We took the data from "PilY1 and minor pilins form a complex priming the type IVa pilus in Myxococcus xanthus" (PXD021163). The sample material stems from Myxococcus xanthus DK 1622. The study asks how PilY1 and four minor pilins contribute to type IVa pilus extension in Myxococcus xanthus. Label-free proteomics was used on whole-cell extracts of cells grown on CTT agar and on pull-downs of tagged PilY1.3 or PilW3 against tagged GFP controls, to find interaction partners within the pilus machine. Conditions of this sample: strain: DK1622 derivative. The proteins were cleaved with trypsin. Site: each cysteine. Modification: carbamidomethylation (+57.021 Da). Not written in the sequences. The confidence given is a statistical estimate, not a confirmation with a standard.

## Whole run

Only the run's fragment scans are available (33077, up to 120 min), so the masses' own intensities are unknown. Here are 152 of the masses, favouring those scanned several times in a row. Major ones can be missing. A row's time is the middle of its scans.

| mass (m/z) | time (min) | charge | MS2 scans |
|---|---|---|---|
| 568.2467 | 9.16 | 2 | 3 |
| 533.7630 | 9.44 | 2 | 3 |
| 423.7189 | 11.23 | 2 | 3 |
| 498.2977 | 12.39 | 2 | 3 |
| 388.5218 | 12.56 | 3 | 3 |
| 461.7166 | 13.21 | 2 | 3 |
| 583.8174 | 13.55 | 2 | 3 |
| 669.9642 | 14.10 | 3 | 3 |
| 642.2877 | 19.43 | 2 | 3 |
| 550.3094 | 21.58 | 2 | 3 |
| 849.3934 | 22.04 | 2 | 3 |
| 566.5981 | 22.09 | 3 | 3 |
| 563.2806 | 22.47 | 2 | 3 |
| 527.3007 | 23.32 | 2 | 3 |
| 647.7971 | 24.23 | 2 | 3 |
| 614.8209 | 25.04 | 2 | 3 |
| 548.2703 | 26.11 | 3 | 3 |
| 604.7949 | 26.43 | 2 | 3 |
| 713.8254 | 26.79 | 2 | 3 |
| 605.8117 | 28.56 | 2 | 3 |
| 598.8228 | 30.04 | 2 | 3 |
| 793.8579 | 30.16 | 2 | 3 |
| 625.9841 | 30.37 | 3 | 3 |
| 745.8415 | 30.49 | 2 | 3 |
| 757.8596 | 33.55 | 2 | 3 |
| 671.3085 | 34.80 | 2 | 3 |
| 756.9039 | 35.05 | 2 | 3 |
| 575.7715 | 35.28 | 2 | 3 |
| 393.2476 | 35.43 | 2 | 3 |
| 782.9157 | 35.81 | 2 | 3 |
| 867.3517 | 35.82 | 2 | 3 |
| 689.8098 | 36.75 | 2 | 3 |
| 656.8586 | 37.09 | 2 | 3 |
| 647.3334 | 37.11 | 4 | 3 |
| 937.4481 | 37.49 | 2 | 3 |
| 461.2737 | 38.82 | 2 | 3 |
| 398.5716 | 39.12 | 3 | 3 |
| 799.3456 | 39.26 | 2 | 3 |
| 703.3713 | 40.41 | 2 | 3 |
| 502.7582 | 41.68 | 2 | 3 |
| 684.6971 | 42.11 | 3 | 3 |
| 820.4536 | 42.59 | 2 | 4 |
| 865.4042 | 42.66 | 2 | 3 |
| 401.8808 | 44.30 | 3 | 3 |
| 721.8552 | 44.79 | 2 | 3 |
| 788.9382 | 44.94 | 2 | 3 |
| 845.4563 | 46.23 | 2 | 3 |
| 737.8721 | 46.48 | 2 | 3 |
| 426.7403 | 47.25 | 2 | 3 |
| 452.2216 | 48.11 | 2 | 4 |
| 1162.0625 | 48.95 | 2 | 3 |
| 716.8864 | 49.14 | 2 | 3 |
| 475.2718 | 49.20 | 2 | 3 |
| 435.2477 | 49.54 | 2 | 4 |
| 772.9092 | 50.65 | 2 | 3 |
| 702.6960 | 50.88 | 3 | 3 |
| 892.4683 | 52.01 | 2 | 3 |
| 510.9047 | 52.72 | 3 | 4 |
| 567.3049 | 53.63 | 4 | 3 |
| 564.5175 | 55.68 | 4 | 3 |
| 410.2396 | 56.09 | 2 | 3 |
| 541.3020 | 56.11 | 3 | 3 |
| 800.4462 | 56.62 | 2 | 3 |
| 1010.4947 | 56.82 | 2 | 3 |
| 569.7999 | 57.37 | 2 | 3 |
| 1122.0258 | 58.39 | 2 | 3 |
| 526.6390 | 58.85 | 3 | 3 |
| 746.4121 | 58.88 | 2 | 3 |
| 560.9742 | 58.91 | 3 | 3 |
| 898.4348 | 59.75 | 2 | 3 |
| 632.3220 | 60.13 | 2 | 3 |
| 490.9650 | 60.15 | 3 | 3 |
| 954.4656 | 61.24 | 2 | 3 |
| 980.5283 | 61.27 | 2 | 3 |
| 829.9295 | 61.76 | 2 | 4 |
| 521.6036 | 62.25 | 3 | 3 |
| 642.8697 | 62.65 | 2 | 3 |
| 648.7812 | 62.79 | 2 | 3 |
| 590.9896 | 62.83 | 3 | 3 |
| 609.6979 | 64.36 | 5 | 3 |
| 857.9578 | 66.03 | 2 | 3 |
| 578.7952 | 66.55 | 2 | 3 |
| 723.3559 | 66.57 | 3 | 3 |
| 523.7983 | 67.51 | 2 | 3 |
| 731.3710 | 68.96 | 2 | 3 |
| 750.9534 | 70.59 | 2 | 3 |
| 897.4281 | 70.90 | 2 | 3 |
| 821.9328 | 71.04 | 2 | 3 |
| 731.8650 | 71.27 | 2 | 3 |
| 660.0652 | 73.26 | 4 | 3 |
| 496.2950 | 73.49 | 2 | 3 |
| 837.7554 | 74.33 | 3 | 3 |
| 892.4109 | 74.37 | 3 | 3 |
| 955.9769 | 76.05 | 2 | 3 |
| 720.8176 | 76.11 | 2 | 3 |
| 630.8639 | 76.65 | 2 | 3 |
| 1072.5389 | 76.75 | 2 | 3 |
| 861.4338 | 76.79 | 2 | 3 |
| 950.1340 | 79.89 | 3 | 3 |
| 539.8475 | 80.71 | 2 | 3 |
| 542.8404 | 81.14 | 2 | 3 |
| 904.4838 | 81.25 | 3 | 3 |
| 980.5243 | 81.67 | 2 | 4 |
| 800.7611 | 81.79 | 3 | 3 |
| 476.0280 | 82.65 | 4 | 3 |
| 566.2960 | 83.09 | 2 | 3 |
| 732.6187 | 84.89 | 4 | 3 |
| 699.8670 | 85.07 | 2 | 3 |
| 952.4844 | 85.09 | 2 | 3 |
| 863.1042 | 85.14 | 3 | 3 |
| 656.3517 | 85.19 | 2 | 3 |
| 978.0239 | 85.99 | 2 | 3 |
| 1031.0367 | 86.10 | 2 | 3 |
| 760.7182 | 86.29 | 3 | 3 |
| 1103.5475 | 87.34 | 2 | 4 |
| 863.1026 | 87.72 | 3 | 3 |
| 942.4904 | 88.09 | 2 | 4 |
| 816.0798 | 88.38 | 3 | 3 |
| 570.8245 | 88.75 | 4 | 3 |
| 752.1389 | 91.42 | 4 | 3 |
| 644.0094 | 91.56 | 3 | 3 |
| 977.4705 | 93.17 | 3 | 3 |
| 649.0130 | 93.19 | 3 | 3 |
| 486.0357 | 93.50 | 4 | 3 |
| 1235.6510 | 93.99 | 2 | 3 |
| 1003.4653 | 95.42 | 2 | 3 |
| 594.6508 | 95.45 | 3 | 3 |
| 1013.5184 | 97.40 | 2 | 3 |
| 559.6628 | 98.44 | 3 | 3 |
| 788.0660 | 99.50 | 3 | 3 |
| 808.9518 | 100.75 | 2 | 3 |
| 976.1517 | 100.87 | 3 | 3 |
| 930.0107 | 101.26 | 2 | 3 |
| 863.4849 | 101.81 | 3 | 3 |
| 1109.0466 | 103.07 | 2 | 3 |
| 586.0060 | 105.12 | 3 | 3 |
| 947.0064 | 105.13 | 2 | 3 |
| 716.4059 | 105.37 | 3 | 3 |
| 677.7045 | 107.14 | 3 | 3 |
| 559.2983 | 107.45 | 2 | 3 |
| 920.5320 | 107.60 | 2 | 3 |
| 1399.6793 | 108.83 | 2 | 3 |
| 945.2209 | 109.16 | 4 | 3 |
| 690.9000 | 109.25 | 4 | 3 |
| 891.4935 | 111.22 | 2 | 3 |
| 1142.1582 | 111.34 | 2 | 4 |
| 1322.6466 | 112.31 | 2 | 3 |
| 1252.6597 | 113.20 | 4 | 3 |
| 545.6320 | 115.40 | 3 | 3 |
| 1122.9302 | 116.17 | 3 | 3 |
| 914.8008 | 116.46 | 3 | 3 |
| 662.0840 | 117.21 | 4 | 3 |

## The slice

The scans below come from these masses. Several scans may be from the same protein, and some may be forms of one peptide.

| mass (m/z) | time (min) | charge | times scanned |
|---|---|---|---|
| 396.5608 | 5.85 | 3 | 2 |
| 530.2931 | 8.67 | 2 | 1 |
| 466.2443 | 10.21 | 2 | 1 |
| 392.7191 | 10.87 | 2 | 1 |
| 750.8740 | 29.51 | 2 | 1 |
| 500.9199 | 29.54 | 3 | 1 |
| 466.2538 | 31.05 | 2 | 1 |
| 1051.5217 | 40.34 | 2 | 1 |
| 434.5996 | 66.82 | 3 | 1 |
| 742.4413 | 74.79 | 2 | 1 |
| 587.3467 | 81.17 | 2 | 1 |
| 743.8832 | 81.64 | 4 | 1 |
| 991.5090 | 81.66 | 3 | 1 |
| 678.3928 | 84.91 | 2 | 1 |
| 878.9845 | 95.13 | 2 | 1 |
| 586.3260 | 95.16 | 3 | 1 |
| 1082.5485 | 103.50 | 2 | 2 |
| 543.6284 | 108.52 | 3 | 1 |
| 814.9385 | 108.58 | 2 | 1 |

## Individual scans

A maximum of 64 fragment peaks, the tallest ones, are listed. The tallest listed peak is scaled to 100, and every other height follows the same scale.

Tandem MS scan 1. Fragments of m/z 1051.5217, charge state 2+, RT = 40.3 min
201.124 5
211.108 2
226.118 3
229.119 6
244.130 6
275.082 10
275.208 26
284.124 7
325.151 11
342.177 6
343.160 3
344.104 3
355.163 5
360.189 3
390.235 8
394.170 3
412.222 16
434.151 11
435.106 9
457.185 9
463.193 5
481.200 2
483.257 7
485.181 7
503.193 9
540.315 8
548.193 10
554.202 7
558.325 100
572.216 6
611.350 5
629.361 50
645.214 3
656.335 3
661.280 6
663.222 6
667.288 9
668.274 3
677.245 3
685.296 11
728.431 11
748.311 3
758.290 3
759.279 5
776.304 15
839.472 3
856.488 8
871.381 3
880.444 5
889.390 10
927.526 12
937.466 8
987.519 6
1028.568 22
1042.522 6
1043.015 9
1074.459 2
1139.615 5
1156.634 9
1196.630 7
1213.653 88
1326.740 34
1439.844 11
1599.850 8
Best candidate: EVNCCLIGQTAQVAPADKK
Est. probability: 99%
Other contenders: -
Fragment matches:
201.124 5 a(2)
211.108 2 b(2)-H2O
226.118 3 unknown
229.119 6 b(2)
244.130 6 DK internal
275.082 10 NC internal
275.208 26 y(2)
284.124 7 PAD internal
325.151 11 b(3)-H2O
342.177 6 unknown
343.160 3 b(3)
344.104 3 unknown
355.163 5 APAD internal
360.189 3 unknown
390.235 8 y(3)
394.170 3 unknown
412.222 16 PADK internal
434.151 11 CCL internal
435.106 9 unknown
457.185 9 unknown
463.193 5 unknown
481.200 2 unknown
483.257 7 unknown
485.181 7 b(4)-H2O
503.193 9 b(4)
540.315 8 y(5)-H2O
548.193 10 NCCL internal
554.202 7 unknown
558.325 100 y(5)
572.216 6 unknown
611.350 5 y(6)-H2O
629.361 50 y(6)
645.214 3 b(5)-H2O
656.335 3 unknown
661.280 6 unknown
663.222 6 b(5)
667.288 9 unknown
668.274 3 unknown
677.245 3 unknown
685.296 11 unknown
728.431 11 y(7)
748.311 3 a(6)
758.290 3 b(6)-H2O
759.279 5 b(6)-NH3
776.304 15 b(6)
839.472 3 unknown
856.488 8 y(8)
871.381 3 b(7)-H2O
880.444 5 y(16)^2
889.390 10 b(7)
927.526 12 y(9)
937.466 8 y(17)^2
987.519 6 unknown
1028.568 22 y(10)
1042.522 6 p-H2O^2
1043.015 9 p-NH3^2
1074.459 2 unknown
1139.615 5 unknown
1156.634 9 y(11)
1196.630 7 y(12)-NH3
1213.653 88 y(12)
1326.740 34 y(13)
1439.844 11 unknown
1599.850 8 y(15)

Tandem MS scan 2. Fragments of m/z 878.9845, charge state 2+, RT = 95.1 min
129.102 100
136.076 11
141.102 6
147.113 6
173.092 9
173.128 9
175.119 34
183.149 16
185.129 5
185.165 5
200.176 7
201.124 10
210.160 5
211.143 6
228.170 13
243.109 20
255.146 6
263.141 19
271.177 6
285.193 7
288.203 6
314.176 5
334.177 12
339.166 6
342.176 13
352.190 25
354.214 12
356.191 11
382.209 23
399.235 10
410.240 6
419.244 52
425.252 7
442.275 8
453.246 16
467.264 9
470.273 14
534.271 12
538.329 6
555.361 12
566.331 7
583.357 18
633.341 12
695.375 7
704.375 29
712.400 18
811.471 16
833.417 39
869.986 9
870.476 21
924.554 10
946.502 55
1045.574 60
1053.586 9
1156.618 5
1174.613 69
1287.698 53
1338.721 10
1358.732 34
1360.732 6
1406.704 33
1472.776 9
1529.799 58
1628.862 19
Best candidate: KVGNALEVIEAVDMLR
Est. probability: 99%
Other contenders: -
Fragment matches:
129.102 100 unknown
136.076 11 unknown
141.102 6 unknown
147.113 6 unknown
173.092 9 unknown
173.128 9 unknown
175.119 34 y(1)
183.149 16 unknown
185.129 5 AL internal
185.165 5 unknown
200.176 7 a(2)
201.124 10 unknown
210.160 5 b(2)-H2O
211.143 6 b(2)-NH3
228.170 13 b(2)
243.109 20 GNA internal
255.146 6 unknown
263.141 19 unknown
271.177 6 y(2)-NH3
285.193 7 b(3)
288.203 6 y(2)
314.176 5 unknown
334.177 12 unknown
339.166 6 unknown
342.176 13 VGNA internal
352.190 25 unknown
354.214 12 unknown
356.191 11 GNAL internal
382.209 23 b(4)-NH3
399.235 10 b(4)
410.240 6 unknown
419.244 52 y(3)
425.252 7 unknown
442.275 8 a(5)
453.246 16 b(5)-NH3
467.264 9 unknown
470.273 14 b(5)
534.271 12 y(4)
538.329 6 unknown
555.361 12 a(6)
566.331 7 b(6)-NH3
583.357 18 b(6)
633.341 12 y(5)
695.375 7 b(7)-NH3
704.375 29 y(6)
712.400 18 b(7)
811.471 16 b(8)
833.417 39 y(7)
869.986 9 p-H2O^2
870.476 21 p-NH3^2
924.554 10 b(9)
946.502 55 y(8)
1045.574 60 y(9)
1053.586 9 b(10)
1156.618 5 unknown
1174.613 69 y(10)
1287.698 53 y(11)
1338.721 10 b(13)
1358.732 34 y(12)
1360.732 6 unknown
1406.704 33 unknown
1472.776 9 y(13)
1529.799 58 y(14)
1628.862 19 y(15)

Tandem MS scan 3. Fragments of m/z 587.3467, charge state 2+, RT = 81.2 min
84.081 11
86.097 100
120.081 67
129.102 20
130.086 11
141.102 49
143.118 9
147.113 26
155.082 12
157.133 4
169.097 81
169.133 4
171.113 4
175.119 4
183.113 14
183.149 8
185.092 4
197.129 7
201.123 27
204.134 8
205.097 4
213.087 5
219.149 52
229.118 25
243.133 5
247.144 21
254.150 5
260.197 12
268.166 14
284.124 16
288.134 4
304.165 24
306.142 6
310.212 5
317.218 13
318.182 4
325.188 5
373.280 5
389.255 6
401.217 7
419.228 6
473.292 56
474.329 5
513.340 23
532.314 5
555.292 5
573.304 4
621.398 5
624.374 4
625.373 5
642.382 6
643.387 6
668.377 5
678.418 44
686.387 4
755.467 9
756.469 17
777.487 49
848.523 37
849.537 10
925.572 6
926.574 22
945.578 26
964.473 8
Best candidate: IDPAVGFTLLK
Est. probability: 99%
Other contenders: -
Fragment matches:
84.081 11 imm. K-NH3
86.097 100 imm. L/I
120.081 67 imm. F
129.102 20 y(1)-H2O
130.086 11 y(1)-NH3
141.102 49 PA-CO internal
143.118 9 AV-CO internal
147.113 26 y(1)
155.082 12 unknown
157.133 4 unknown
169.097 81 PA internal
169.133 4 unknown
171.113 4 AV internal
175.119 4 unknown
183.113 14 unknown
183.149 8 unknown
185.092 4 DP-CO internal
197.129 7 unknown
201.123 27 a(2)
204.134 8 unknown
205.097 4 GF internal
213.087 5 DP internal
219.149 52 unknown
229.118 25 b(2)
243.133 5 unknown
247.144 21 unknown
254.150 5 unknown
260.197 12 y(2)
268.166 14 PAV internal
284.124 16 DPA internal
288.134 4 unknown
304.165 24 unknown
306.142 6 unknown
310.212 5 unknown
317.218 13 unknown
318.182 4 unknown
325.188 5 PAVG internal
373.280 5 y(3)
389.255 6 unknown
401.217 7 unknown
419.228 6 GFTL internal
473.292 56 y(9)^2
474.329 5 y(4)
513.340 23 unknown
532.314 5 unknown
555.292 5 unknown
573.304 4 PAVGFT internal
621.398 5 y(5)
624.374 4 unknown
625.373 5 unknown
642.382 6 unknown
643.387 6 unknown
668.377 5 unknown
678.418 44 y(6)
686.387 4 unknown
755.467 9 unknown
756.469 17 unknown
777.487 49 y(7)
848.523 37 y(8)
849.537 10 unknown
925.572 6 unknown
926.574 22 unknown
945.578 26 y(9)
964.473 8 unknown
Further peaks fit a co-eluting peptide: VFGIIEPVLGK [z=2] - y(2) 204.134, b(2) 247.144, b(3) 304.165, y(3) 317.218, y(5) 513.340, y(6) 642.382, y(7) 755.467, y(9) 925.572

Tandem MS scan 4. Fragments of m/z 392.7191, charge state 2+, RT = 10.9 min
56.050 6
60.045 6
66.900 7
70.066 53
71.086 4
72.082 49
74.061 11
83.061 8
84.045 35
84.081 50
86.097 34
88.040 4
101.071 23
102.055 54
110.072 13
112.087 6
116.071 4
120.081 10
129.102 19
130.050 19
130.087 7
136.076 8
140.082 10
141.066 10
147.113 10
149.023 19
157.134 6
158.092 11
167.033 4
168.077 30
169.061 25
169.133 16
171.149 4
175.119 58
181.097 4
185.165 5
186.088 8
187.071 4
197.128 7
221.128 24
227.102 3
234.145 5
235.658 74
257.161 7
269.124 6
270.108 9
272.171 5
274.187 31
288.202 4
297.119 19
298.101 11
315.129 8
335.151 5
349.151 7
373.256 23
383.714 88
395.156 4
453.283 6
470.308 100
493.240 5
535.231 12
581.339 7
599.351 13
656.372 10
Best candidate: QGEPVVR
Est. probability: 99%
Other contenders: -
Fragment matches:
56.050 6 unknown
60.045 6 unknown
66.900 7 unknown
70.066 53 imm. P
71.086 4 unknown
72.082 49 imm. V
74.061 11 unknown
83.061 8 unknown
84.045 35 imm. E-H2O
84.081 50 unknown
86.097 34 unknown
88.040 4 unknown
101.071 23 a(1)
102.055 54 imm. E
110.072 13 unknown
112.087 6 imm. R-NH3
116.071 4 unknown
120.081 10 unknown
129.102 19 unknown
130.050 19 unknown
130.087 7 unknown
136.076 8 unknown
140.082 10 unknown
141.066 10 unknown
147.113 10 unknown
149.023 19 unknown
157.134 6 unknown
158.092 11 a(2)
167.033 4 unknown
168.077 30 b(2)-H2O
169.061 25 b(2)-NH3
169.133 16 PV-CO internal
171.149 4 unknown
175.119 58 y(1)
181.097 4 unknown
185.165 5 unknown
186.088 8 b(2)
187.071 4 GE internal
197.128 7 PV internal
221.128 24 unknown
227.102 3 EP internal
234.145 5 unknown
235.658 74 y(4)^2
257.161 7 y(2)-NH3
269.124 6 unknown
270.108 9 unknown
272.171 5 unknown
274.187 31 y(2)
288.202 4 unknown
297.119 19 b(3)-H2O
298.101 11 b(3)-NH3
315.129 8 b(3)
335.151 5 unknown
349.151 7 unknown
373.256 23 y(3)
383.714 88 p-H2O^2
395.156 4 b(4)-NH3
453.283 6 y(4)-NH3
470.308 100 y(4)
493.240 5 b(5)-H2O
535.231 12 unknown
581.339 7 y(5)-H2O
599.351 13 y(5)
656.372 10 y(6)

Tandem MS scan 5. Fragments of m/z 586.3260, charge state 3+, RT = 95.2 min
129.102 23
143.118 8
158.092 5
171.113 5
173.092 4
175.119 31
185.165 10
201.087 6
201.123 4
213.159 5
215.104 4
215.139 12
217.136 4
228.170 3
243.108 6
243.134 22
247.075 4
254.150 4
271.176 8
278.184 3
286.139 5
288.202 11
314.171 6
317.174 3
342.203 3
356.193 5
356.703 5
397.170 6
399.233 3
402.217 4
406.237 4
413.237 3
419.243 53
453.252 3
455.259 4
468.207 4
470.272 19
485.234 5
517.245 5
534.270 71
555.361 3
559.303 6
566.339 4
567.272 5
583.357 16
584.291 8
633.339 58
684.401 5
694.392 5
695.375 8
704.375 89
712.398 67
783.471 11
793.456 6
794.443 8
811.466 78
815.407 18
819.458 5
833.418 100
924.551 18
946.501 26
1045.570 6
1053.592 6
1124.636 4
Same neutral mass as scan 2, in a different charge state and at about the same time. Recurring here: scan 2's y(2), y(3), y(4), y(5), y(6), y(7), y(8) and y(9).
Best candidate: KVGNALEVIEAVDMLR
Est. probability: 99%
Other contenders: -
Fragment matches:
129.102 23 unknown
143.118 8 AV-CO internal
158.092 5 y(1)-NH3
171.113 5 AV internal
173.092 4 EA-CO internal
175.119 31 y(1)
185.165 10 VI-CO internal
201.087 6 EA internal
201.123 4 unknown
213.159 5 VI internal
215.104 4 VD internal
215.139 12 LE-CO internal
217.136 4 unknown
228.170 3 b(2)
243.108 6 GNA internal
243.134 22 LE internal
247.075 4 DM internal
254.150 4 unknown
271.176 8 y(2)-NH3
278.184 3 unknown
286.139 5 AVD internal
288.202 11 y(2)
314.171 6 ALE internal
317.174 3 y(5)^2
342.203 3 LEV internal
356.193 5 GNAL internal
356.703 5 b(7)^2
397.170 6 unknown
399.233 3 b(4)
402.217 4 y(3)-NH3
406.237 4 b(8)^2
413.237 3 ALEV internal
419.243 53 y(3)
453.252 3 unknown
455.259 4 unknown
468.207 4 unknown
470.272 19 b(5)
485.234 5 unknown
517.245 5 y(4)-NH3
534.270 71 y(4)
555.361 3 a(6)
559.303 6 unknown
566.339 4 unknown
567.272 5 unknown
583.357 16 b(6)
584.291 8 unknown
633.339 58 y(5)
684.401 5 a(7)
694.392 5 b(7)-H2O
695.375 8 b(7)-NH3
704.375 89 y(6)
712.398 67 b(7)
783.471 11 a(8)
793.456 6 b(8)-H2O
794.443 8 b(8)-NH3
811.466 78 b(8)
815.407 18 y(7)-H2O
819.458 5 unknown
833.418 100 y(7)
924.551 18 b(9)
946.501 26 y(8)
1045.570 6 y(9)
1053.592 6 b(10)
1124.636 4 b(11)

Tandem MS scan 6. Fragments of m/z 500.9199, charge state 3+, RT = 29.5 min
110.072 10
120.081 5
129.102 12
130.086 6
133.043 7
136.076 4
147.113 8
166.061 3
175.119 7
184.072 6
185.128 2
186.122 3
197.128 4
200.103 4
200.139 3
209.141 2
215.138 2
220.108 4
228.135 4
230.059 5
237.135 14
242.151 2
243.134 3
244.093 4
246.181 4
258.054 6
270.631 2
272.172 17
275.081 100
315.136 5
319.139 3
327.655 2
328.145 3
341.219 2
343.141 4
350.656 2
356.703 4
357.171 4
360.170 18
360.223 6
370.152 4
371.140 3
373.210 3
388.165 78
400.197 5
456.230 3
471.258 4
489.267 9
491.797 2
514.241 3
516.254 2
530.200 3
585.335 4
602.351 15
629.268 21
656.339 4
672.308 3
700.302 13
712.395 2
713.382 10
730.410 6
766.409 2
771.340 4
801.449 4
Best candidate: VHYNDAAQLENVK
Est. probability: 99%
Other contenders: -
Fragment matches:
110.072 10 imm. H
120.081 5 unknown
129.102 12 y(1)-H2O
130.086 6 y(1)-NH3
133.043 7 unknown
136.076 4 imm. Y
147.113 8 y(1)
166.061 3 unknown
175.119 7 unknown
184.072 6 unknown
185.128 2 unknown
186.122 3 unknown
197.128 4 unknown
200.103 4 unknown
200.139 3 unknown
209.141 2 a(2)
215.138 2 unknown
220.108 4 unknown
228.135 4 unknown
230.059 5 unknown
237.135 14 b(2)
242.151 2 unknown
243.134 3 unknown
244.093 4 unknown
246.181 4 y(2)
258.054 6 unknown
270.631 2 unknown
272.172 17 unknown
275.081 100 unknown
315.136 5 b(5)^2
319.139 3 unknown
327.655 2 unknown
328.145 3 unknown
341.219 2 unknown
343.141 4 unknown
350.656 2 b(6)^2
356.703 4 y(6)-H2O^2
357.171 4 unknown
360.170 18 unknown
360.223 6 y(3)
370.152 4 unknown
371.140 3 unknown
373.210 3 unknown
388.165 78 unknown
400.197 5 b(3)
456.230 3 unknown
471.258 4 y(4)-H2O
489.267 9 y(4)
491.797 2 unknown
514.241 3 b(4)
516.254 2 unknown
530.200 3 HYND internal
585.335 4 unknown
602.351 15 y(5)
629.268 21 b(5)
656.339 4 unknown
672.308 3 a(6)
700.302 13 b(6)
712.395 2 y(6)-H2O
713.382 10 y(6)-NH3
730.410 6 y(6)
766.409 2 unknown
771.340 4 b(7)
801.449 4 y(7)

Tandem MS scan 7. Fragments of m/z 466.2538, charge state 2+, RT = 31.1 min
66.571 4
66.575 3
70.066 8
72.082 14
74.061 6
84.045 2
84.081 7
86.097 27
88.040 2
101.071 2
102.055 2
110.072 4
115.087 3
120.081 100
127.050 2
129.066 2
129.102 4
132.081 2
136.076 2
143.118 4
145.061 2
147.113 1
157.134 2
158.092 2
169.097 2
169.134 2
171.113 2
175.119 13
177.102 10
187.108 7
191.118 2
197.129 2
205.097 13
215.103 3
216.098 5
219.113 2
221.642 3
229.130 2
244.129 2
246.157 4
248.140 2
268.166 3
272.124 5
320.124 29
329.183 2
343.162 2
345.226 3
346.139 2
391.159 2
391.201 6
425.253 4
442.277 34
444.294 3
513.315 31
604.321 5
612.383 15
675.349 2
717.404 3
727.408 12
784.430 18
Best candidate: FGDVAPVAR
Est. probability: 99%
Other contenders: -
Fragment matches:
66.571 4 unknown
66.575 3 unknown
70.066 8 imm. P
72.082 14 imm. V
74.061 6 unknown
84.045 2 unknown
84.081 7 unknown
86.097 27 unknown
88.040 2 imm. D
101.071 2 unknown
102.055 2 unknown
110.072 4 unknown
115.087 3 unknown
120.081 100 imm. F
127.050 2 unknown
129.066 2 unknown
129.102 4 unknown
132.081 2 unknown
136.076 2 unknown
143.118 4 VA-CO internal
145.061 2 unknown
147.113 1 unknown
157.134 2 unknown
158.092 2 y(1)-NH3
169.097 2 AP internal
169.134 2 PV-CO internal
171.113 2 VA internal
175.119 13 y(1)
177.102 10 a(2)
187.108 7 DV-CO internal
191.118 2 unknown
197.129 2 PV internal
205.097 13 b(2)
215.103 3 DV internal
216.098 5 unknown
219.113 2 unknown
221.642 3 y(4)^2
229.130 2 y(2)-NH3
244.129 2 unknown
246.157 4 y(2)
248.140 2 unknown
268.166 3 VAP internal
272.124 5 GDV internal
320.124 29 b(3)
329.183 2 unknown
343.162 2 GDVA internal
345.226 3 y(3)
346.139 2 unknown
391.159 2 unknown
391.201 6 unknown
425.253 4 y(4)-NH3
442.277 34 y(4)
444.294 3 unknown
513.315 31 y(5)
604.321 5 unknown
612.383 15 y(6)
675.349 2 unknown
717.404 3 unknown
727.408 12 y(7)
784.430 18 y(8)

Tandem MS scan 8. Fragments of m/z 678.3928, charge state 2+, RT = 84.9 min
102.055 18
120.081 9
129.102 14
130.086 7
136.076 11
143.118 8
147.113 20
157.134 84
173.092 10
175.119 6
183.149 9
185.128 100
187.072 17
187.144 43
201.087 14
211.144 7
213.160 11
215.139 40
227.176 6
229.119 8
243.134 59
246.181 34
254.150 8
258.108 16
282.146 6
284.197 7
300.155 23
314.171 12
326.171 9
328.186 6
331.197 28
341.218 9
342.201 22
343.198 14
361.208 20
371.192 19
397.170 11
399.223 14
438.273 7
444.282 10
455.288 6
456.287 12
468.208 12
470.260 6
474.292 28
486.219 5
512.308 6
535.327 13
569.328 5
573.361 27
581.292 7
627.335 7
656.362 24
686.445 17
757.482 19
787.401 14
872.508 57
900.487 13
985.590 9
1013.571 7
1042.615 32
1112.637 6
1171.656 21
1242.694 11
Best candidate: LAEGIDALVLDVK
Est. probability: 99%
Other contenders: -
Fragment matches:
102.055 18 imm. E
120.081 9 unknown
129.102 14 y(1)-H2O
130.086 7 y(1)-NH3
136.076 11 unknown
143.118 8 unknown
147.113 20 y(1)
157.134 84 a(2)
173.092 10 AE-CO internal
175.119 6 unknown
183.149 9 unknown
185.128 100 b(2)
187.072 17 EG internal
187.144 43 unknown
201.087 14 AE internal
211.144 7 unknown
213.160 11 LV internal
215.139 40 unknown
227.176 6 unknown
229.119 8 ID internal
243.134 59 unknown
246.181 34 y(2)
254.150 8 unknown
258.108 16 AEG internal
282.146 6 EGI-H2O internal
284.197 7 ALV internal
300.155 23 EGI internal
314.171 12 b(3)
326.171 9 unknown
328.186 6 VLD internal
331.197 28 unknown
341.218 9 unknown
342.201 22 unknown
343.198 14 y(3)-H2O
361.208 20 y(3)
371.192 19 b(4)
397.170 11 unknown
399.223 14 DALV internal
438.273 7 unknown
444.282 10 unknown
455.288 6 unknown
456.287 12 unknown
468.208 12 unknown
470.260 6 unknown
474.292 28 y(4)
486.219 5 unknown
512.308 6 unknown
535.327 13 unknown
569.328 5 unknown
573.361 27 y(5)
581.292 7 b(6)-H2O
627.335 7 unknown
656.362 24 unknown
686.445 17 y(6)
757.482 19 y(7)
787.401 14 unknown
872.508 57 y(8)
900.487 13 unknown
985.590 9 y(9)
1013.571 7 unknown
1042.615 32 y(10)
1112.637 6 unknown
1171.656 21 y(11)
1242.694 11 y(12)

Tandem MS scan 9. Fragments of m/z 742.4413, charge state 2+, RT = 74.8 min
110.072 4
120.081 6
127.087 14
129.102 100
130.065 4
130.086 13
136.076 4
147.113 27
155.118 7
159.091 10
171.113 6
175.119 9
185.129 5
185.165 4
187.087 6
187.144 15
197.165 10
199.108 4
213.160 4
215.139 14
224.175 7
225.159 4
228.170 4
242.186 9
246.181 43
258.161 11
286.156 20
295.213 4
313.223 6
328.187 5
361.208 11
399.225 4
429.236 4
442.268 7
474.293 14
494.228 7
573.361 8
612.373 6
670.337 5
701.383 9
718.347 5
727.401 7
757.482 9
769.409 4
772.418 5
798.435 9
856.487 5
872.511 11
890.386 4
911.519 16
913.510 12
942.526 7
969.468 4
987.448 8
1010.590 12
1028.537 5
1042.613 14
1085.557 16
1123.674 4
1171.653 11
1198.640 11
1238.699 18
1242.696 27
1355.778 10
Against scan 8, the neutral mass is about 128.10 Da heavier. Shared peaks include that scan's y(3), y(4), y(5), y(7), y(8), y(10), y(11) and y(12). Moved by the same mass: scan 8's b(2) to 313.223 (b(3) here), b(3) to 442.268 (b(4) here).
Best candidate: KLAEGIDALVLDVK
Est. probability: 99%
Other contenders: -
Fragment matches:
110.072 4 unknown
120.081 6 unknown
127.087 14 unknown
129.102 100 y(1)-H2O
130.065 4 unknown
130.086 13 y(1)-NH3
136.076 4 unknown
147.113 27 y(1)
155.118 7 unknown
159.091 10 unknown
171.113 6 GI internal
175.119 9 unknown
185.129 5 LA internal
185.165 4 LV-CO internal
187.087 6 unknown
187.144 15 unknown
197.165 10 unknown
199.108 4 unknown
213.160 4 LV internal
215.139 14 unknown
224.175 7 b(2)-H2O
225.159 4 b(2)-NH3
228.170 4 y(2)-H2O
242.186 9 b(2)
246.181 43 y(2)
258.161 11 unknown
286.156 20 unknown
295.213 4 b(3)-H2O
313.223 6 b(3)
328.187 5 VLD internal
361.208 11 y(3)
399.225 4 DALV internal
429.236 4 unknown
442.268 7 b(4)
474.293 14 y(4)
494.228 7 unknown
573.361 8 y(5)
612.373 6 b(6)
670.337 5 unknown
701.383 9 unknown
718.347 5 unknown
727.401 7 b(7)
757.482 9 y(7)
769.409 4 unknown
772.418 5 unknown
798.435 9 b(8)
856.487 5 unknown
872.511 11 y(8)
890.386 4 unknown
911.519 16 b(9)
913.510 12 unknown
942.526 7 unknown
969.468 4 unknown
987.448 8 unknown
1010.590 12 b(10)
1028.537 5 unknown
1042.613 14 y(10)
1085.557 16 unknown
1123.674 4 b(11)
1171.653 11 y(11)
1198.640 11 unknown
1238.699 18 b(12)
1242.696 27 y(12)
1355.778 10 y(13)

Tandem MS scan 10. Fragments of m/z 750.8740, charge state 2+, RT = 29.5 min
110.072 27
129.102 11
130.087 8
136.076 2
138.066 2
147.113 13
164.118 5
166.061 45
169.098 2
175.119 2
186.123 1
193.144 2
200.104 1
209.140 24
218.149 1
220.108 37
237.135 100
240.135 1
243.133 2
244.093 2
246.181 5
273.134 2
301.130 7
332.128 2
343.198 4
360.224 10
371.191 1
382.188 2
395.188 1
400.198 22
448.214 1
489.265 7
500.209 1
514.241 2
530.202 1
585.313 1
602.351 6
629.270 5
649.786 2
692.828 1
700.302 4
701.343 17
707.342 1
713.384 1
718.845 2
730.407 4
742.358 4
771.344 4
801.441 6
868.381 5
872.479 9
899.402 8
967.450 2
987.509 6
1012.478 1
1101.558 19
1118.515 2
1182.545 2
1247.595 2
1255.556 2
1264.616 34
Same neutral mass as scan 6, at another charge and at about the same time. Shared peaks include scan 6's b(7), y(1), y(2), y(3), y(4), y(5), y(6) and y(7).
Best candidate: VHYNDAAQLENVK
Est. probability: 99%
Other contenders: -
Fragment matches:
110.072 27 imm. H
129.102 11 y(1)-H2O
130.087 8 y(1)-NH3
136.076 2 imm. Y
138.066 2 unknown
147.113 13 y(1)
164.118 5 unknown
166.061 45 unknown
169.098 2 unknown
175.119 2 unknown
186.123 1 unknown
193.144 2 unknown
200.104 1 AQ internal
209.140 24 a(2)
218.149 1 unknown
220.108 37 unknown
237.135 100 b(2)
240.135 1 unknown
243.133 2 LE internal
244.093 2 EN internal
246.181 5 y(2)
273.134 2 HY-CO internal
301.130 7 HY internal
332.128 2 unknown
343.198 4 y(3)-NH3
360.224 10 y(3)
371.191 1 QLE internal
382.188 2 b(3)-H2O
395.188 1 unknown
400.198 22 b(3)
448.214 1 unknown
489.265 7 y(4)
500.209 1 unknown
514.241 2 b(4)
530.202 1 HYND internal
585.313 1 unknown
602.351 6 y(5)
629.270 5 b(5)
649.786 2 unknown
692.828 1 y(12)-NH3^2
700.302 4 b(6)
701.343 17 y(12)^2
707.342 1 unknown
713.384 1 y(6)-NH3
718.845 2 unknown
730.407 4 y(6)
742.358 4 p-NH3^2
771.344 4 b(7)
801.441 6 y(7)
868.381 5 unknown
872.479 9 y(8)
899.402 8 b(8)
967.450 2 unknown
987.509 6 y(9)
1012.478 1 b(9)
1101.558 19 y(10)
1118.515 2 unknown
1182.545 2 unknown
1247.595 2 y(11)-NH3
1255.556 2 b(11)
1264.616 34 y(11)

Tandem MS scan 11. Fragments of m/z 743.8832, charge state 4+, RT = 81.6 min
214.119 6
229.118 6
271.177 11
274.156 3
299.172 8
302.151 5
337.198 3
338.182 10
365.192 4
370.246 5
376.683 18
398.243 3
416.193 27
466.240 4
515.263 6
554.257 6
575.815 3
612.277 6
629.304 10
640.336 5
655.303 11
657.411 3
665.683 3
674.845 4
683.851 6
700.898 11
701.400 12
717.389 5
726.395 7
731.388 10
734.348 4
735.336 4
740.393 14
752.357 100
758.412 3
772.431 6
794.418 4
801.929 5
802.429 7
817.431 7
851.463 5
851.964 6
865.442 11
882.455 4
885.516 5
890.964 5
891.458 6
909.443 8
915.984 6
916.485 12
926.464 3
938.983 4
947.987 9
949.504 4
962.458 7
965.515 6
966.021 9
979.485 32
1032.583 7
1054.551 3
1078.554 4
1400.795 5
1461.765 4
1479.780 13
Best candidate: GLGHTGGTLDKLESIPGFNVNLPTSEYR
Est. probability: 99%
Other contenders: -
Fragment matches:
214.119 6 NV internal
229.118 6 LD internal
271.177 11 unknown
274.156 3 unknown
299.172 8 unknown
302.151 5 PGF internal
337.198 3 a(4)
338.182 10 y(2)
365.192 4 b(4)
370.246 5 unknown
376.683 18 y(6)^2
398.243 3 unknown
416.193 27 PGFN internal
466.240 4 b(5)
515.263 6 PGFNV internal
554.257 6 y(4)
575.815 3 b(12)^2
612.277 6 unknown
629.304 10 PGFNVN internal
640.336 5 b(13)^2
655.303 11 y(5)
657.411 3 unknown
665.683 3 unknown
674.845 4 b(14)-H2O^2
683.851 6 b(14)^2
700.898 11 unknown
701.400 12 unknown
717.389 5 unknown
726.395 7 unknown
731.388 10 b(15)-H2O^2
734.348 4 y(6)-H2O
735.336 4 y(6)-NH3
740.393 14 b(15)^2
752.357 100 y(6)
758.412 3 unknown
772.431 6 unknown
794.418 4 b(9)
801.929 5 unknown
802.429 7 unknown
817.431 7 b(17)^2
851.463 5 unknown
851.964 6 unknown
865.442 11 y(7)
882.455 4 b(18)-NH3^2
885.516 5 unknown
890.964 5 b(18)^2
891.458 6 unknown
909.443 8 b(10)
915.984 6 unknown
916.485 12 unknown
926.464 3 unknown
938.983 4 b(19)-H2O^2
947.987 9 b(19)^2
949.504 4 unknown
962.458 7 y(8)-NH3
965.515 6 unknown
966.021 9 unknown
979.485 32 y(8)
1032.583 7 unknown
1054.551 3 b(21)^2
1078.554 4 y(9)
1400.795 5 unknown
1461.765 4 b(15)-H2O
1479.780 13 b(15)
Further peaks fit a co-eluting peptide: GAGLVEVSDPSALFLSERPVGK [z=3] - b(4) 299.172, b(5) 398.243, y(7) 772.431, y(8) 885.516, y(9) 1032.583, y(13) 1400.795

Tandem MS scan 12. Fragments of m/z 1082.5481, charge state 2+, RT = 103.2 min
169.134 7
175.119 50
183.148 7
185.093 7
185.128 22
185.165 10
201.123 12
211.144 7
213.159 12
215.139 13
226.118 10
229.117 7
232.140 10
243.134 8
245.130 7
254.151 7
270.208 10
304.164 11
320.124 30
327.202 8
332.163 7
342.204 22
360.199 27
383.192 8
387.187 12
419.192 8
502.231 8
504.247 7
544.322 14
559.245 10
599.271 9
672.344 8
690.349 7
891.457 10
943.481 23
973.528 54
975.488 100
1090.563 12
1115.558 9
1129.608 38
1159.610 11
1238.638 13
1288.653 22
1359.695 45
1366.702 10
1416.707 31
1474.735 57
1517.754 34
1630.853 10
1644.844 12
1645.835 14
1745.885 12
Best candidate: DGFVTGIDTEGVGMAAVALGAGR
Est. probability: 90%
Other contenders: -
Fragment matches:
169.134 7 unknown
175.119 50 y(1)
183.148 7 unknown
185.093 7 unknown
185.128 22 AL internal
185.165 10 unknown
201.123 12 VT internal
211.144 7 unknown
213.159 12 unknown
215.139 13 unknown
226.118 10 unknown
229.117 7 ID internal
232.140 10 y(2)
243.134 8 unknown
245.130 7 unknown
254.151 7 unknown
270.208 10 unknown
304.164 11 unknown
320.124 30 b(3)
327.202 8 unknown
332.163 7 unknown
342.204 22 unknown
360.199 27 y(4)
383.192 8 unknown
387.187 12 TGID internal
419.192 8 b(4)
502.231 8 b(5)-H2O
504.247 7 unknown
544.322 14 y(6)
559.245 10 b(6)-H2O
599.271 9 unknown
672.344 8 b(7)-H2O
690.349 7 b(7)
891.457 10 unknown
943.481 23 unknown
973.528 54 y(11)
975.488 100 unknown
1090.563 12 unknown
1115.558 9 unknown
1129.608 38 y(13)
1159.610 11 unknown
1238.638 13 unknown
1288.653 22 unknown
1359.695 45 y(15)
1366.702 10 unknown
1416.707 31 unknown
1474.735 57 y(16)
1517.754 34 unknown
1630.853 10 unknown
1644.844 12 y(18)
1645.835 14 y(18) 13C
1745.885 12 y(19)
Further peaks fit a co-eluting peptide: FLSDALTGAEAIPFLNAEER [z=2] - y(2) 304.164, y(8) 975.488, y(10) 1159.610, y(11) 1288.653, y(13) 1416.707, y(14) 1517.754, y(15) 1630.853

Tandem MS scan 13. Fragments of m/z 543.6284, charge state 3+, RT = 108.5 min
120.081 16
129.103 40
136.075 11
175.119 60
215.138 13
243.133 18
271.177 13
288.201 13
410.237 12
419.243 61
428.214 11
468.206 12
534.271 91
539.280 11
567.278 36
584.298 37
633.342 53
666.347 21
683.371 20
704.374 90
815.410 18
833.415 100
Relative to scan 2, this peptide measures about 128.09 Da lighter. Recurring here: scan 2's y(1), y(2), y(3), y(4), y(5), y(6) and y(7). Moved by the same mass: that scan's b(7) to 584.298 (b(6) here), b(8) to 683.371 (b(7) here).
Best candidate: VGNALEVIEAVDMLR
Est. probability: 99%
Other contenders: -
Fragment matches:
120.081 16 unknown
129.103 40 a(2)
136.075 11 unknown
175.119 60 y(1)
215.138 13 LE-CO internal
243.133 18 LE internal
271.177 13 y(2)-NH3
288.201 13 y(2)
410.237 12 unknown
419.243 61 y(3)
428.214 11 NALE internal
468.206 12 unknown
534.271 91 y(4)
539.280 11 unknown
567.278 36 b(6)-NH3
584.298 37 b(6)
633.342 53 y(5)
666.347 21 b(7)-NH3
683.371 20 b(7)
704.374 90 y(6)
815.410 18 y(7)-H2O
833.415 100 y(7)

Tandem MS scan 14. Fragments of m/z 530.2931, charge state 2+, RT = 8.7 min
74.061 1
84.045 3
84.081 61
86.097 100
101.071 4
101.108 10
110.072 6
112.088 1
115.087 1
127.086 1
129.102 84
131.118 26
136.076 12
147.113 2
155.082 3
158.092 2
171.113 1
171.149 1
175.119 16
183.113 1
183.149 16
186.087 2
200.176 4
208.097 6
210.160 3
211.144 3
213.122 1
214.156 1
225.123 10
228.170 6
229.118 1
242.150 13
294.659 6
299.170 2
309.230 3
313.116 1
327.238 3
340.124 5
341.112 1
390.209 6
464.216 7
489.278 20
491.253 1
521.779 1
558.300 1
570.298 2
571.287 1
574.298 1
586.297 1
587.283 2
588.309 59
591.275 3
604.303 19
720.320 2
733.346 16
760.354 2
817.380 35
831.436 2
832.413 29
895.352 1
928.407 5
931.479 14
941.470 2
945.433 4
Best candidate: KVVEDGSAVR
Est. probability: 99%
Other contenders: -
Fragment matches:
74.061 1 unknown
84.045 3 imm. E-H2O
84.081 61 imm. K-NH3
86.097 100 unknown
101.071 4 unknown
101.108 10 a(1)
110.072 6 unknown
112.088 1 imm. R-NH3
115.087 1 unknown
127.086 1 unknown
129.102 84 unknown
131.118 26 unknown
136.076 12 unknown
147.113 2 unknown
155.082 3 unknown
158.092 2 y(1)-NH3
171.113 1 unknown
171.149 1 unknown
175.119 16 y(1)
183.113 1 unknown
183.149 16 unknown
186.087 2 unknown
200.176 4 a(2)
208.097 6 unknown
210.160 3 b(2)-H2O
211.144 3 b(2)-NH3
213.122 1 unknown
214.156 1 unknown
225.123 10 unknown
228.170 6 b(2)
229.118 1 unknown
242.150 13 unknown
294.659 6 unknown
299.170 2 unknown
309.230 3 b(3)-H2O
313.116 1 unknown
327.238 3 b(3)
340.124 5 unknown
341.112 1 unknown
390.209 6 unknown
464.216 7 unknown
489.278 20 y(5)
491.253 1 unknown
521.779 1 p-NH3^2
558.300 1 unknown
570.298 2 unknown
571.287 1 unknown
574.298 1 unknown
586.297 1 y(6)-H2O
587.283 2 y(6)-NH3
588.309 59 unknown
591.275 3 unknown
604.303 19 y(6)
720.320 2 unknown
733.346 16 y(7)
760.354 2 unknown
817.380 35 unknown
831.436 2 unknown
832.413 29 y(8)
895.352 1 unknown
928.407 5 unknown
931.479 14 y(9)
941.470 2 unknown
945.433 4 unknown

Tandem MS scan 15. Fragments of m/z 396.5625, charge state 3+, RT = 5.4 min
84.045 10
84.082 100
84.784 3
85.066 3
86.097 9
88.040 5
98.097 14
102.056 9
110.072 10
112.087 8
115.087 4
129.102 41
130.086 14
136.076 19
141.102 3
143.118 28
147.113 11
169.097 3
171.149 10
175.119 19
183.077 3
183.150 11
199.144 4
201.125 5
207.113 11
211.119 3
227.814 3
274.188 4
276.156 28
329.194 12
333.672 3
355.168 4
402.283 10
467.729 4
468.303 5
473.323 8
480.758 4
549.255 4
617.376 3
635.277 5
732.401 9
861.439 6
Relative to scan 14, the neutral mass is about 128.09 Da heavier. Moved by the same mass: that scan's y(5) to 617.376 (y(6) here), y(6) to 732.401 (y(7) here), y(7) to 861.439 (y(8) here).
Best candidate: KVVEDGSAVRK
Est. probability: 90%
Other contenders: -
Fragment matches:
84.045 10 imm. E-H2O
84.082 100 imm. K-NH3
84.784 3 unknown
85.066 3 unknown
86.097 9 unknown
88.040 5 imm. D
98.097 14 unknown
102.056 9 imm. E
110.072 10 unknown
112.087 8 imm. R-NH3
115.087 4 unknown
129.102 41 y(1)-H2O
130.086 14 y(1)-NH3
136.076 19 unknown
141.102 3 unknown
143.118 28 unknown
147.113 11 y(1)
169.097 3 unknown
171.149 10 unknown
175.119 19 unknown
183.077 3 unknown
183.150 11 unknown
199.144 4 unknown
201.125 5 unknown
207.113 11 unknown
211.119 3 unknown
227.814 3 unknown
274.188 4 unknown
276.156 28 unknown
329.194 12 unknown
333.672 3 unknown
355.168 4 unknown
402.283 10 y(3)
467.729 4 unknown
468.303 5 unknown
473.323 8 y(4)
480.758 4 y(9)^2
549.255 4 unknown
617.376 3 y(6)
635.277 5 unknown
732.401 9 y(7)
861.439 6 y(8)

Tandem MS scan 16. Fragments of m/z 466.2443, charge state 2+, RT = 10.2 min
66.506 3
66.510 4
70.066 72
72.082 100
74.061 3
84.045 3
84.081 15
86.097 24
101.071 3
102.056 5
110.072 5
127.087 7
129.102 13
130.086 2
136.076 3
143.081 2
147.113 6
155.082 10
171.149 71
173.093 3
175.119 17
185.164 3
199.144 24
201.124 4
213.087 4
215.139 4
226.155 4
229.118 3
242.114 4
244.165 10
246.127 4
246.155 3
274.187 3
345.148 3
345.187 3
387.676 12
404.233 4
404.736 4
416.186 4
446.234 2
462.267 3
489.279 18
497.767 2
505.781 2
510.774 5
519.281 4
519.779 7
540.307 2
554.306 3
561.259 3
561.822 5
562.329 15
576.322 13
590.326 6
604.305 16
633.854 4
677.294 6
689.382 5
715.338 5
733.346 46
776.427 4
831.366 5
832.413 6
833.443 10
Compared with scan 14, this peptide measures about 128.10 Da lighter. Shared peaks include scan 14's y(1), y(5), y(6), y(7) and y(8). Moved by the same mass: that scan's b(3) to 199.144 (b(2) here).
Best candidate: VVEDGSAVR
Est. probability: 99%
Other contenders: -
Fragment matches:
66.506 3 unknown
66.510 4 unknown
70.066 72 unknown
72.082 100 imm. V
74.061 3 unknown
84.045 3 imm. E-H2O
84.081 15 unknown
86.097 24 unknown
101.071 3 unknown
102.056 5 imm. E
110.072 5 unknown
127.087 7 unknown
129.102 13 unknown
130.086 2 unknown
136.076 3 unknown
143.081 2 unknown
147.113 6 unknown
155.082 10 unknown
171.149 71 a(2)
173.093 3 unknown
175.119 17 y(1)
185.164 3 unknown
199.144 24 b(2)
201.124 4 VE-CO internal
213.087 4 unknown
215.139 4 unknown
226.155 4 unknown
229.118 3 VE internal
242.114 4 unknown
244.165 10 unknown
246.127 4 unknown
246.155 3 unknown
274.187 3 y(2)
345.148 3 unknown
345.187 3 unknown
387.676 12 unknown
404.233 4 unknown
404.736 4 unknown
416.186 4 unknown
446.234 2 unknown
462.267 3 unknown
489.279 18 y(5)
497.767 2 unknown
505.781 2 unknown
510.774 5 unknown
519.281 4 unknown
519.779 7 unknown
540.307 2 unknown
554.306 3 unknown
561.259 3 unknown
561.822 5 unknown
562.329 15 unknown
576.322 13 unknown
590.326 6 unknown
604.305 16 y(6)
633.854 4 unknown
677.294 6 unknown
689.382 5 unknown
715.338 5 y(7)-H2O
733.346 46 y(7)
776.427 4 unknown
831.366 5 unknown
832.413 6 y(8)
833.443 10 unknown

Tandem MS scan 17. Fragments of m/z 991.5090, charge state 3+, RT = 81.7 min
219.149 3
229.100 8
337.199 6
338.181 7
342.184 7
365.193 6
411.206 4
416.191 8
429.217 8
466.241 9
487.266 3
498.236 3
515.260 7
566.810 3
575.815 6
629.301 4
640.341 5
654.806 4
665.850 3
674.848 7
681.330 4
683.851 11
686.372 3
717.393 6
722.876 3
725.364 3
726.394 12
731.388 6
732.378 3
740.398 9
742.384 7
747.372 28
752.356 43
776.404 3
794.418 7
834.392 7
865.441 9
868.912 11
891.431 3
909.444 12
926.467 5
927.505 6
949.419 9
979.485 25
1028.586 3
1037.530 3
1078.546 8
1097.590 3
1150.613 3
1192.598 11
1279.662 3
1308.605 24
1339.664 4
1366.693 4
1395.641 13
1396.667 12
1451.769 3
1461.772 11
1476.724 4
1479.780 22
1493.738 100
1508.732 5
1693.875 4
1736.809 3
The same neutral mass as scan 11, in a different charge state and at about the same time. Recurring here: that scan's b(14)^2, b(15), b(15)^2, y(2), y(6), y(7), y(8) and y(9).
Best candidate: GLGHTGGTLDKLESIPGFNVNLPTSEYR
Est. probability: 99%
Other contenders: -
Fragment matches:
219.149 3 unknown
229.100 8 unknown
337.199 6 a(4)
338.181 7 y(2)
342.184 7 unknown
365.193 6 b(4)
411.206 4 unknown
416.191 8 PGFN internal
429.217 8 unknown
466.241 9 b(5)
487.266 3 unknown
498.236 3 unknown
515.260 7 PGFNV internal
566.810 3 b(12)-H2O^2
575.815 6 b(12)^2
629.301 4 PGFNVN internal
640.341 5 b(13)^2
654.806 4 unknown
665.850 3 unknown
674.848 7 b(14)-H2O^2
681.330 4 b(8)
683.851 11 b(14)^2
686.372 3 unknown
717.393 6 unknown
722.876 3 unknown
725.364 3 unknown
726.394 12 unknown
731.388 6 b(15)-H2O^2
732.378 3 unknown
740.398 9 b(15)^2
742.384 7 unknown
747.372 28 y(13)^2
752.356 43 y(6)
776.404 3 b(9)-H2O
794.418 7 b(9)
834.392 7 unknown
865.441 9 y(7)
868.912 11 unknown
891.431 3 b(10)-H2O
909.444 12 b(10)
926.467 5 unknown
927.505 6 unknown
949.419 9 unknown
979.485 25 y(8)
1028.586 3 unknown
1037.530 3 b(11)
1078.546 8 y(9)
1097.590 3 unknown
1150.613 3 b(12)
1192.598 11 y(10)
1279.662 3 b(13)
1308.605 24 unknown
1339.664 4 y(11)
1366.693 4 b(14)
1395.641 13 unknown
1396.667 12 unknown
1451.769 3 unknown
1461.772 11 b(15)-H2O
1476.724 4 y(13)-NH3
1479.780 22 b(15)
1493.738 100 y(13)
1508.732 5 unknown
1693.875 4 unknown
1736.809 3 unknown
Further peaks fit a co-eluting peptide: FVPMLSPYVDGELSSGER [z=2] - y(8) 834.392, y(9) 949.419, y(12) 1308.605, y(13) 1395.641, y(14) 1508.732, y(16) 1736.809

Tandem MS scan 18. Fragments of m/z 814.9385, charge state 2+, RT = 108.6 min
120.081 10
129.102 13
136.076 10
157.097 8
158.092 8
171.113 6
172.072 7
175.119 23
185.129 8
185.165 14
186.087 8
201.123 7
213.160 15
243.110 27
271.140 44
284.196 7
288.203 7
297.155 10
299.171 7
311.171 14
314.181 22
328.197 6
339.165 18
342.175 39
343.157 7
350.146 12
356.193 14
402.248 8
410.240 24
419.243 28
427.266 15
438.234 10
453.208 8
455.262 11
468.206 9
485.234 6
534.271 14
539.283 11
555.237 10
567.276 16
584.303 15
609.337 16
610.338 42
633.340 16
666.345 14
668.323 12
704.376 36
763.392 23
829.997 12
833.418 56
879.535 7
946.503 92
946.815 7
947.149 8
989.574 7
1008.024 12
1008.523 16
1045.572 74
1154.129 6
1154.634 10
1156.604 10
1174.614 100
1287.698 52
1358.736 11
Same neutral mass as scan 13, at another charge and at about the same time. The peaks in common include scan 13's b(6), y(1), y(2), y(3), y(4), y(5), y(6) and y(7).
Best candidate: VGNALEVIEAVDMLR
Est. probability: 99%
Other contenders: -
Fragment matches:
120.081 10 unknown
129.102 13 a(2)
136.076 10 unknown
157.097 8 b(2)
158.092 8 y(1)-NH3
171.113 6 AV internal
172.072 7 GN internal
175.119 23 y(1)
185.129 8 AL internal
185.165 14 VI-CO internal
186.087 8 NA internal
201.123 7 unknown
213.160 15 VI internal
243.110 27 GNA internal
271.140 44 b(3)
284.196 7 unknown
288.203 7 y(2)
297.155 10 unknown
299.171 7 NAL internal
311.171 14 unknown
314.181 22 a(4)
328.197 6 unknown
339.165 18 unknown
342.175 39 b(4)
343.157 7 unknown
350.146 12 unknown
356.193 14 GNAL internal
402.248 8 unknown
410.240 24 unknown
419.243 28 y(3)
427.266 15 a(5)
438.234 10 b(5)-NH3
453.208 8 unknown
455.262 11 b(5)
468.206 9 unknown
485.234 6 unknown
534.271 14 y(4)
539.283 11 unknown
555.237 10 unknown
567.276 16 b(6)-NH3
584.303 15 b(6)
609.337 16 unknown
610.338 42 unknown
633.340 16 y(5)
666.345 14 b(7)-NH3
668.323 12 unknown
704.376 36 y(6)
763.392 23 unknown
829.997 12 unknown
833.418 56 y(7)
879.535 7 unknown
946.503 92 y(8)
946.815 7 unknown
947.149 8 unknown
989.574 7 unknown
1008.024 12 unknown
1008.523 16 unknown
1045.572 74 y(9)
1154.129 6 unknown
1154.634 10 unknown
1156.604 10 y(10)-H2O
1174.614 100 y(10)
1287.698 52 y(11)
1358.736 11 y(12)

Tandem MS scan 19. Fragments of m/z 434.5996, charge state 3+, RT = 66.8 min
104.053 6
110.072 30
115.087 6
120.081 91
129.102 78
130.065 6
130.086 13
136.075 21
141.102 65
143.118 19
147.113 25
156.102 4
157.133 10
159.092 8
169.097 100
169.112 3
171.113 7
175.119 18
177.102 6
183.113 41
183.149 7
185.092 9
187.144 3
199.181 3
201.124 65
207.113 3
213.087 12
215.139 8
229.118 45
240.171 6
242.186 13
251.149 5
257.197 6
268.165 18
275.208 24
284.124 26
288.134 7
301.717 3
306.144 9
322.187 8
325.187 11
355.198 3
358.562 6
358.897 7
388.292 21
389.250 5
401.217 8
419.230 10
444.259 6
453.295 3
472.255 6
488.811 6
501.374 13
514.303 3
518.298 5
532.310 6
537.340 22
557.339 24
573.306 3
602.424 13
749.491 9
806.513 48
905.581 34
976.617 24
Relative to scan 3, the neutral mass is about 128.10 Da heavier. Recurring here: that scan's b(2) and y(1). Moved by the same mass: that scan's y(2) to 388.292 (y(3) here), y(3) to 501.374 (y(4) here), y(4) to 602.424 (y(5) here), y(5) to 749.491 (y(6) here), y(6) to 806.513 (y(7) here).
Best candidate: IDPAVGFTLLKK
Est. probability: 99%
Other contenders: -
Fragment matches:
104.053 6 unknown
110.072 30 unknown
115.087 6 unknown
120.081 91 imm. F
129.102 78 y(1)-H2O
130.065 6 unknown
130.086 13 y(1)-NH3
136.075 21 unknown
141.102 65 PA-CO internal
143.118 19 AV-CO internal
147.113 25 y(1)
156.102 4 unknown
157.133 10 unknown
159.092 8 unknown
169.097 100 PA internal
169.112 3 unknown
171.113 7 AV internal
175.119 18 unknown
177.102 6 unknown
183.113 41 unknown
183.149 7 unknown
185.092 9 DP-CO internal
187.144 3 TL-CO internal
199.181 3 unknown
201.124 65 a(2)
207.113 3 unknown
213.087 12 DP internal
215.139 8 TL internal
229.118 45 b(2)
240.171 6 unknown
242.186 13 LK internal
251.149 5 unknown
257.197 6 y(2)-H2O
268.165 18 PAV internal
275.208 24 y(2)
284.124 26 DPA internal
288.134 7 GFT-H2O internal
301.717 3 y(5)^2
306.144 9 GFT internal
322.187 8 unknown
325.187 11 PAVG internal
355.198 3 unknown
358.562 6 y(10)^3
358.897 7 y(10)^3 13C
388.292 21 y(3)
389.250 5 unknown
401.217 8 unknown
419.230 10 GFTL internal
444.259 6 unknown
453.295 3 y(8)^2
472.255 6 PAVGF internal
488.811 6 y(9)^2
501.374 13 y(4)
514.303 3 unknown
518.298 5 unknown
532.310 6 unknown
537.340 22 y(10)^2
557.339 24 unknown
573.306 3 PAVGFT internal
602.424 13 y(5)
749.491 9 y(6)
806.513 48 y(7)
905.581 34 y(8)
976.617 24 y(9)

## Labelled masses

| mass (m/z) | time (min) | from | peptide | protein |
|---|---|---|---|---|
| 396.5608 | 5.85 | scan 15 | KVVEDGSAVRK | pdp |
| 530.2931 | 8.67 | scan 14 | KVVEDGSAVR | pdp |
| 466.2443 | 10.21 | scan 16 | VVEDGSAVR | pdp |
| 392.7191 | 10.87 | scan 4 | QGEPVVR | pdp |
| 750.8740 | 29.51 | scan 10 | VHYNDAAQLENVK | pdp |
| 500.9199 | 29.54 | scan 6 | VHYNDAAQLENVK | pdp |
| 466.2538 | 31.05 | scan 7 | FGDVAPVAR | pdp |
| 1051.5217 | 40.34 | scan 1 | EVNCCLIGQTAQVAPADKK | pdp |
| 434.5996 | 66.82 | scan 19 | IDPAVGFTLLKK | pdp |
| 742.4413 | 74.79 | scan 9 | KLAEGIDALVLDVK | pdp |
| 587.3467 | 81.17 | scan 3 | IDPAVGFTLLK | pdp |
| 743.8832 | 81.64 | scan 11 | GLGHTGGTLDKLESIPGFNVNLPTSEYR | pdp |
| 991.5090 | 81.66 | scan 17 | GLGHTGGTLDKLESIPGFNVNLPTSEYR | pdp |
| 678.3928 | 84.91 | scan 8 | LAEGIDALVLDVK | pdp |
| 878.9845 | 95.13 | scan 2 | KVGNALEVIEAVDMLR | pdp |
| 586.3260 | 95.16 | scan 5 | KVGNALEVIEAVDMLR | pdp |
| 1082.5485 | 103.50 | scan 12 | DGFVTGIDTEGVGMAAVALGAGR | pdp |
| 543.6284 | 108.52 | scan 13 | VGNALEVIEAVDMLR | pdp |
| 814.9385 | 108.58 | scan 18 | VGNALEVIEAVDMLR | pdp |

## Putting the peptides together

- Scans 1, 2, 3, 4, 5, 6, 7, 8, 9, 10, 11, 12, 13, 14, 15, 16, 17, 18 and 19: 15 peptides of thymidine phosphorylase (pdp, Q1D0H5). These scans cover residues 113-140, 145-163, 188-201, 246-261, 298-308, 343-365, 372-383, 390-409 and 418-426 of its 434 residues.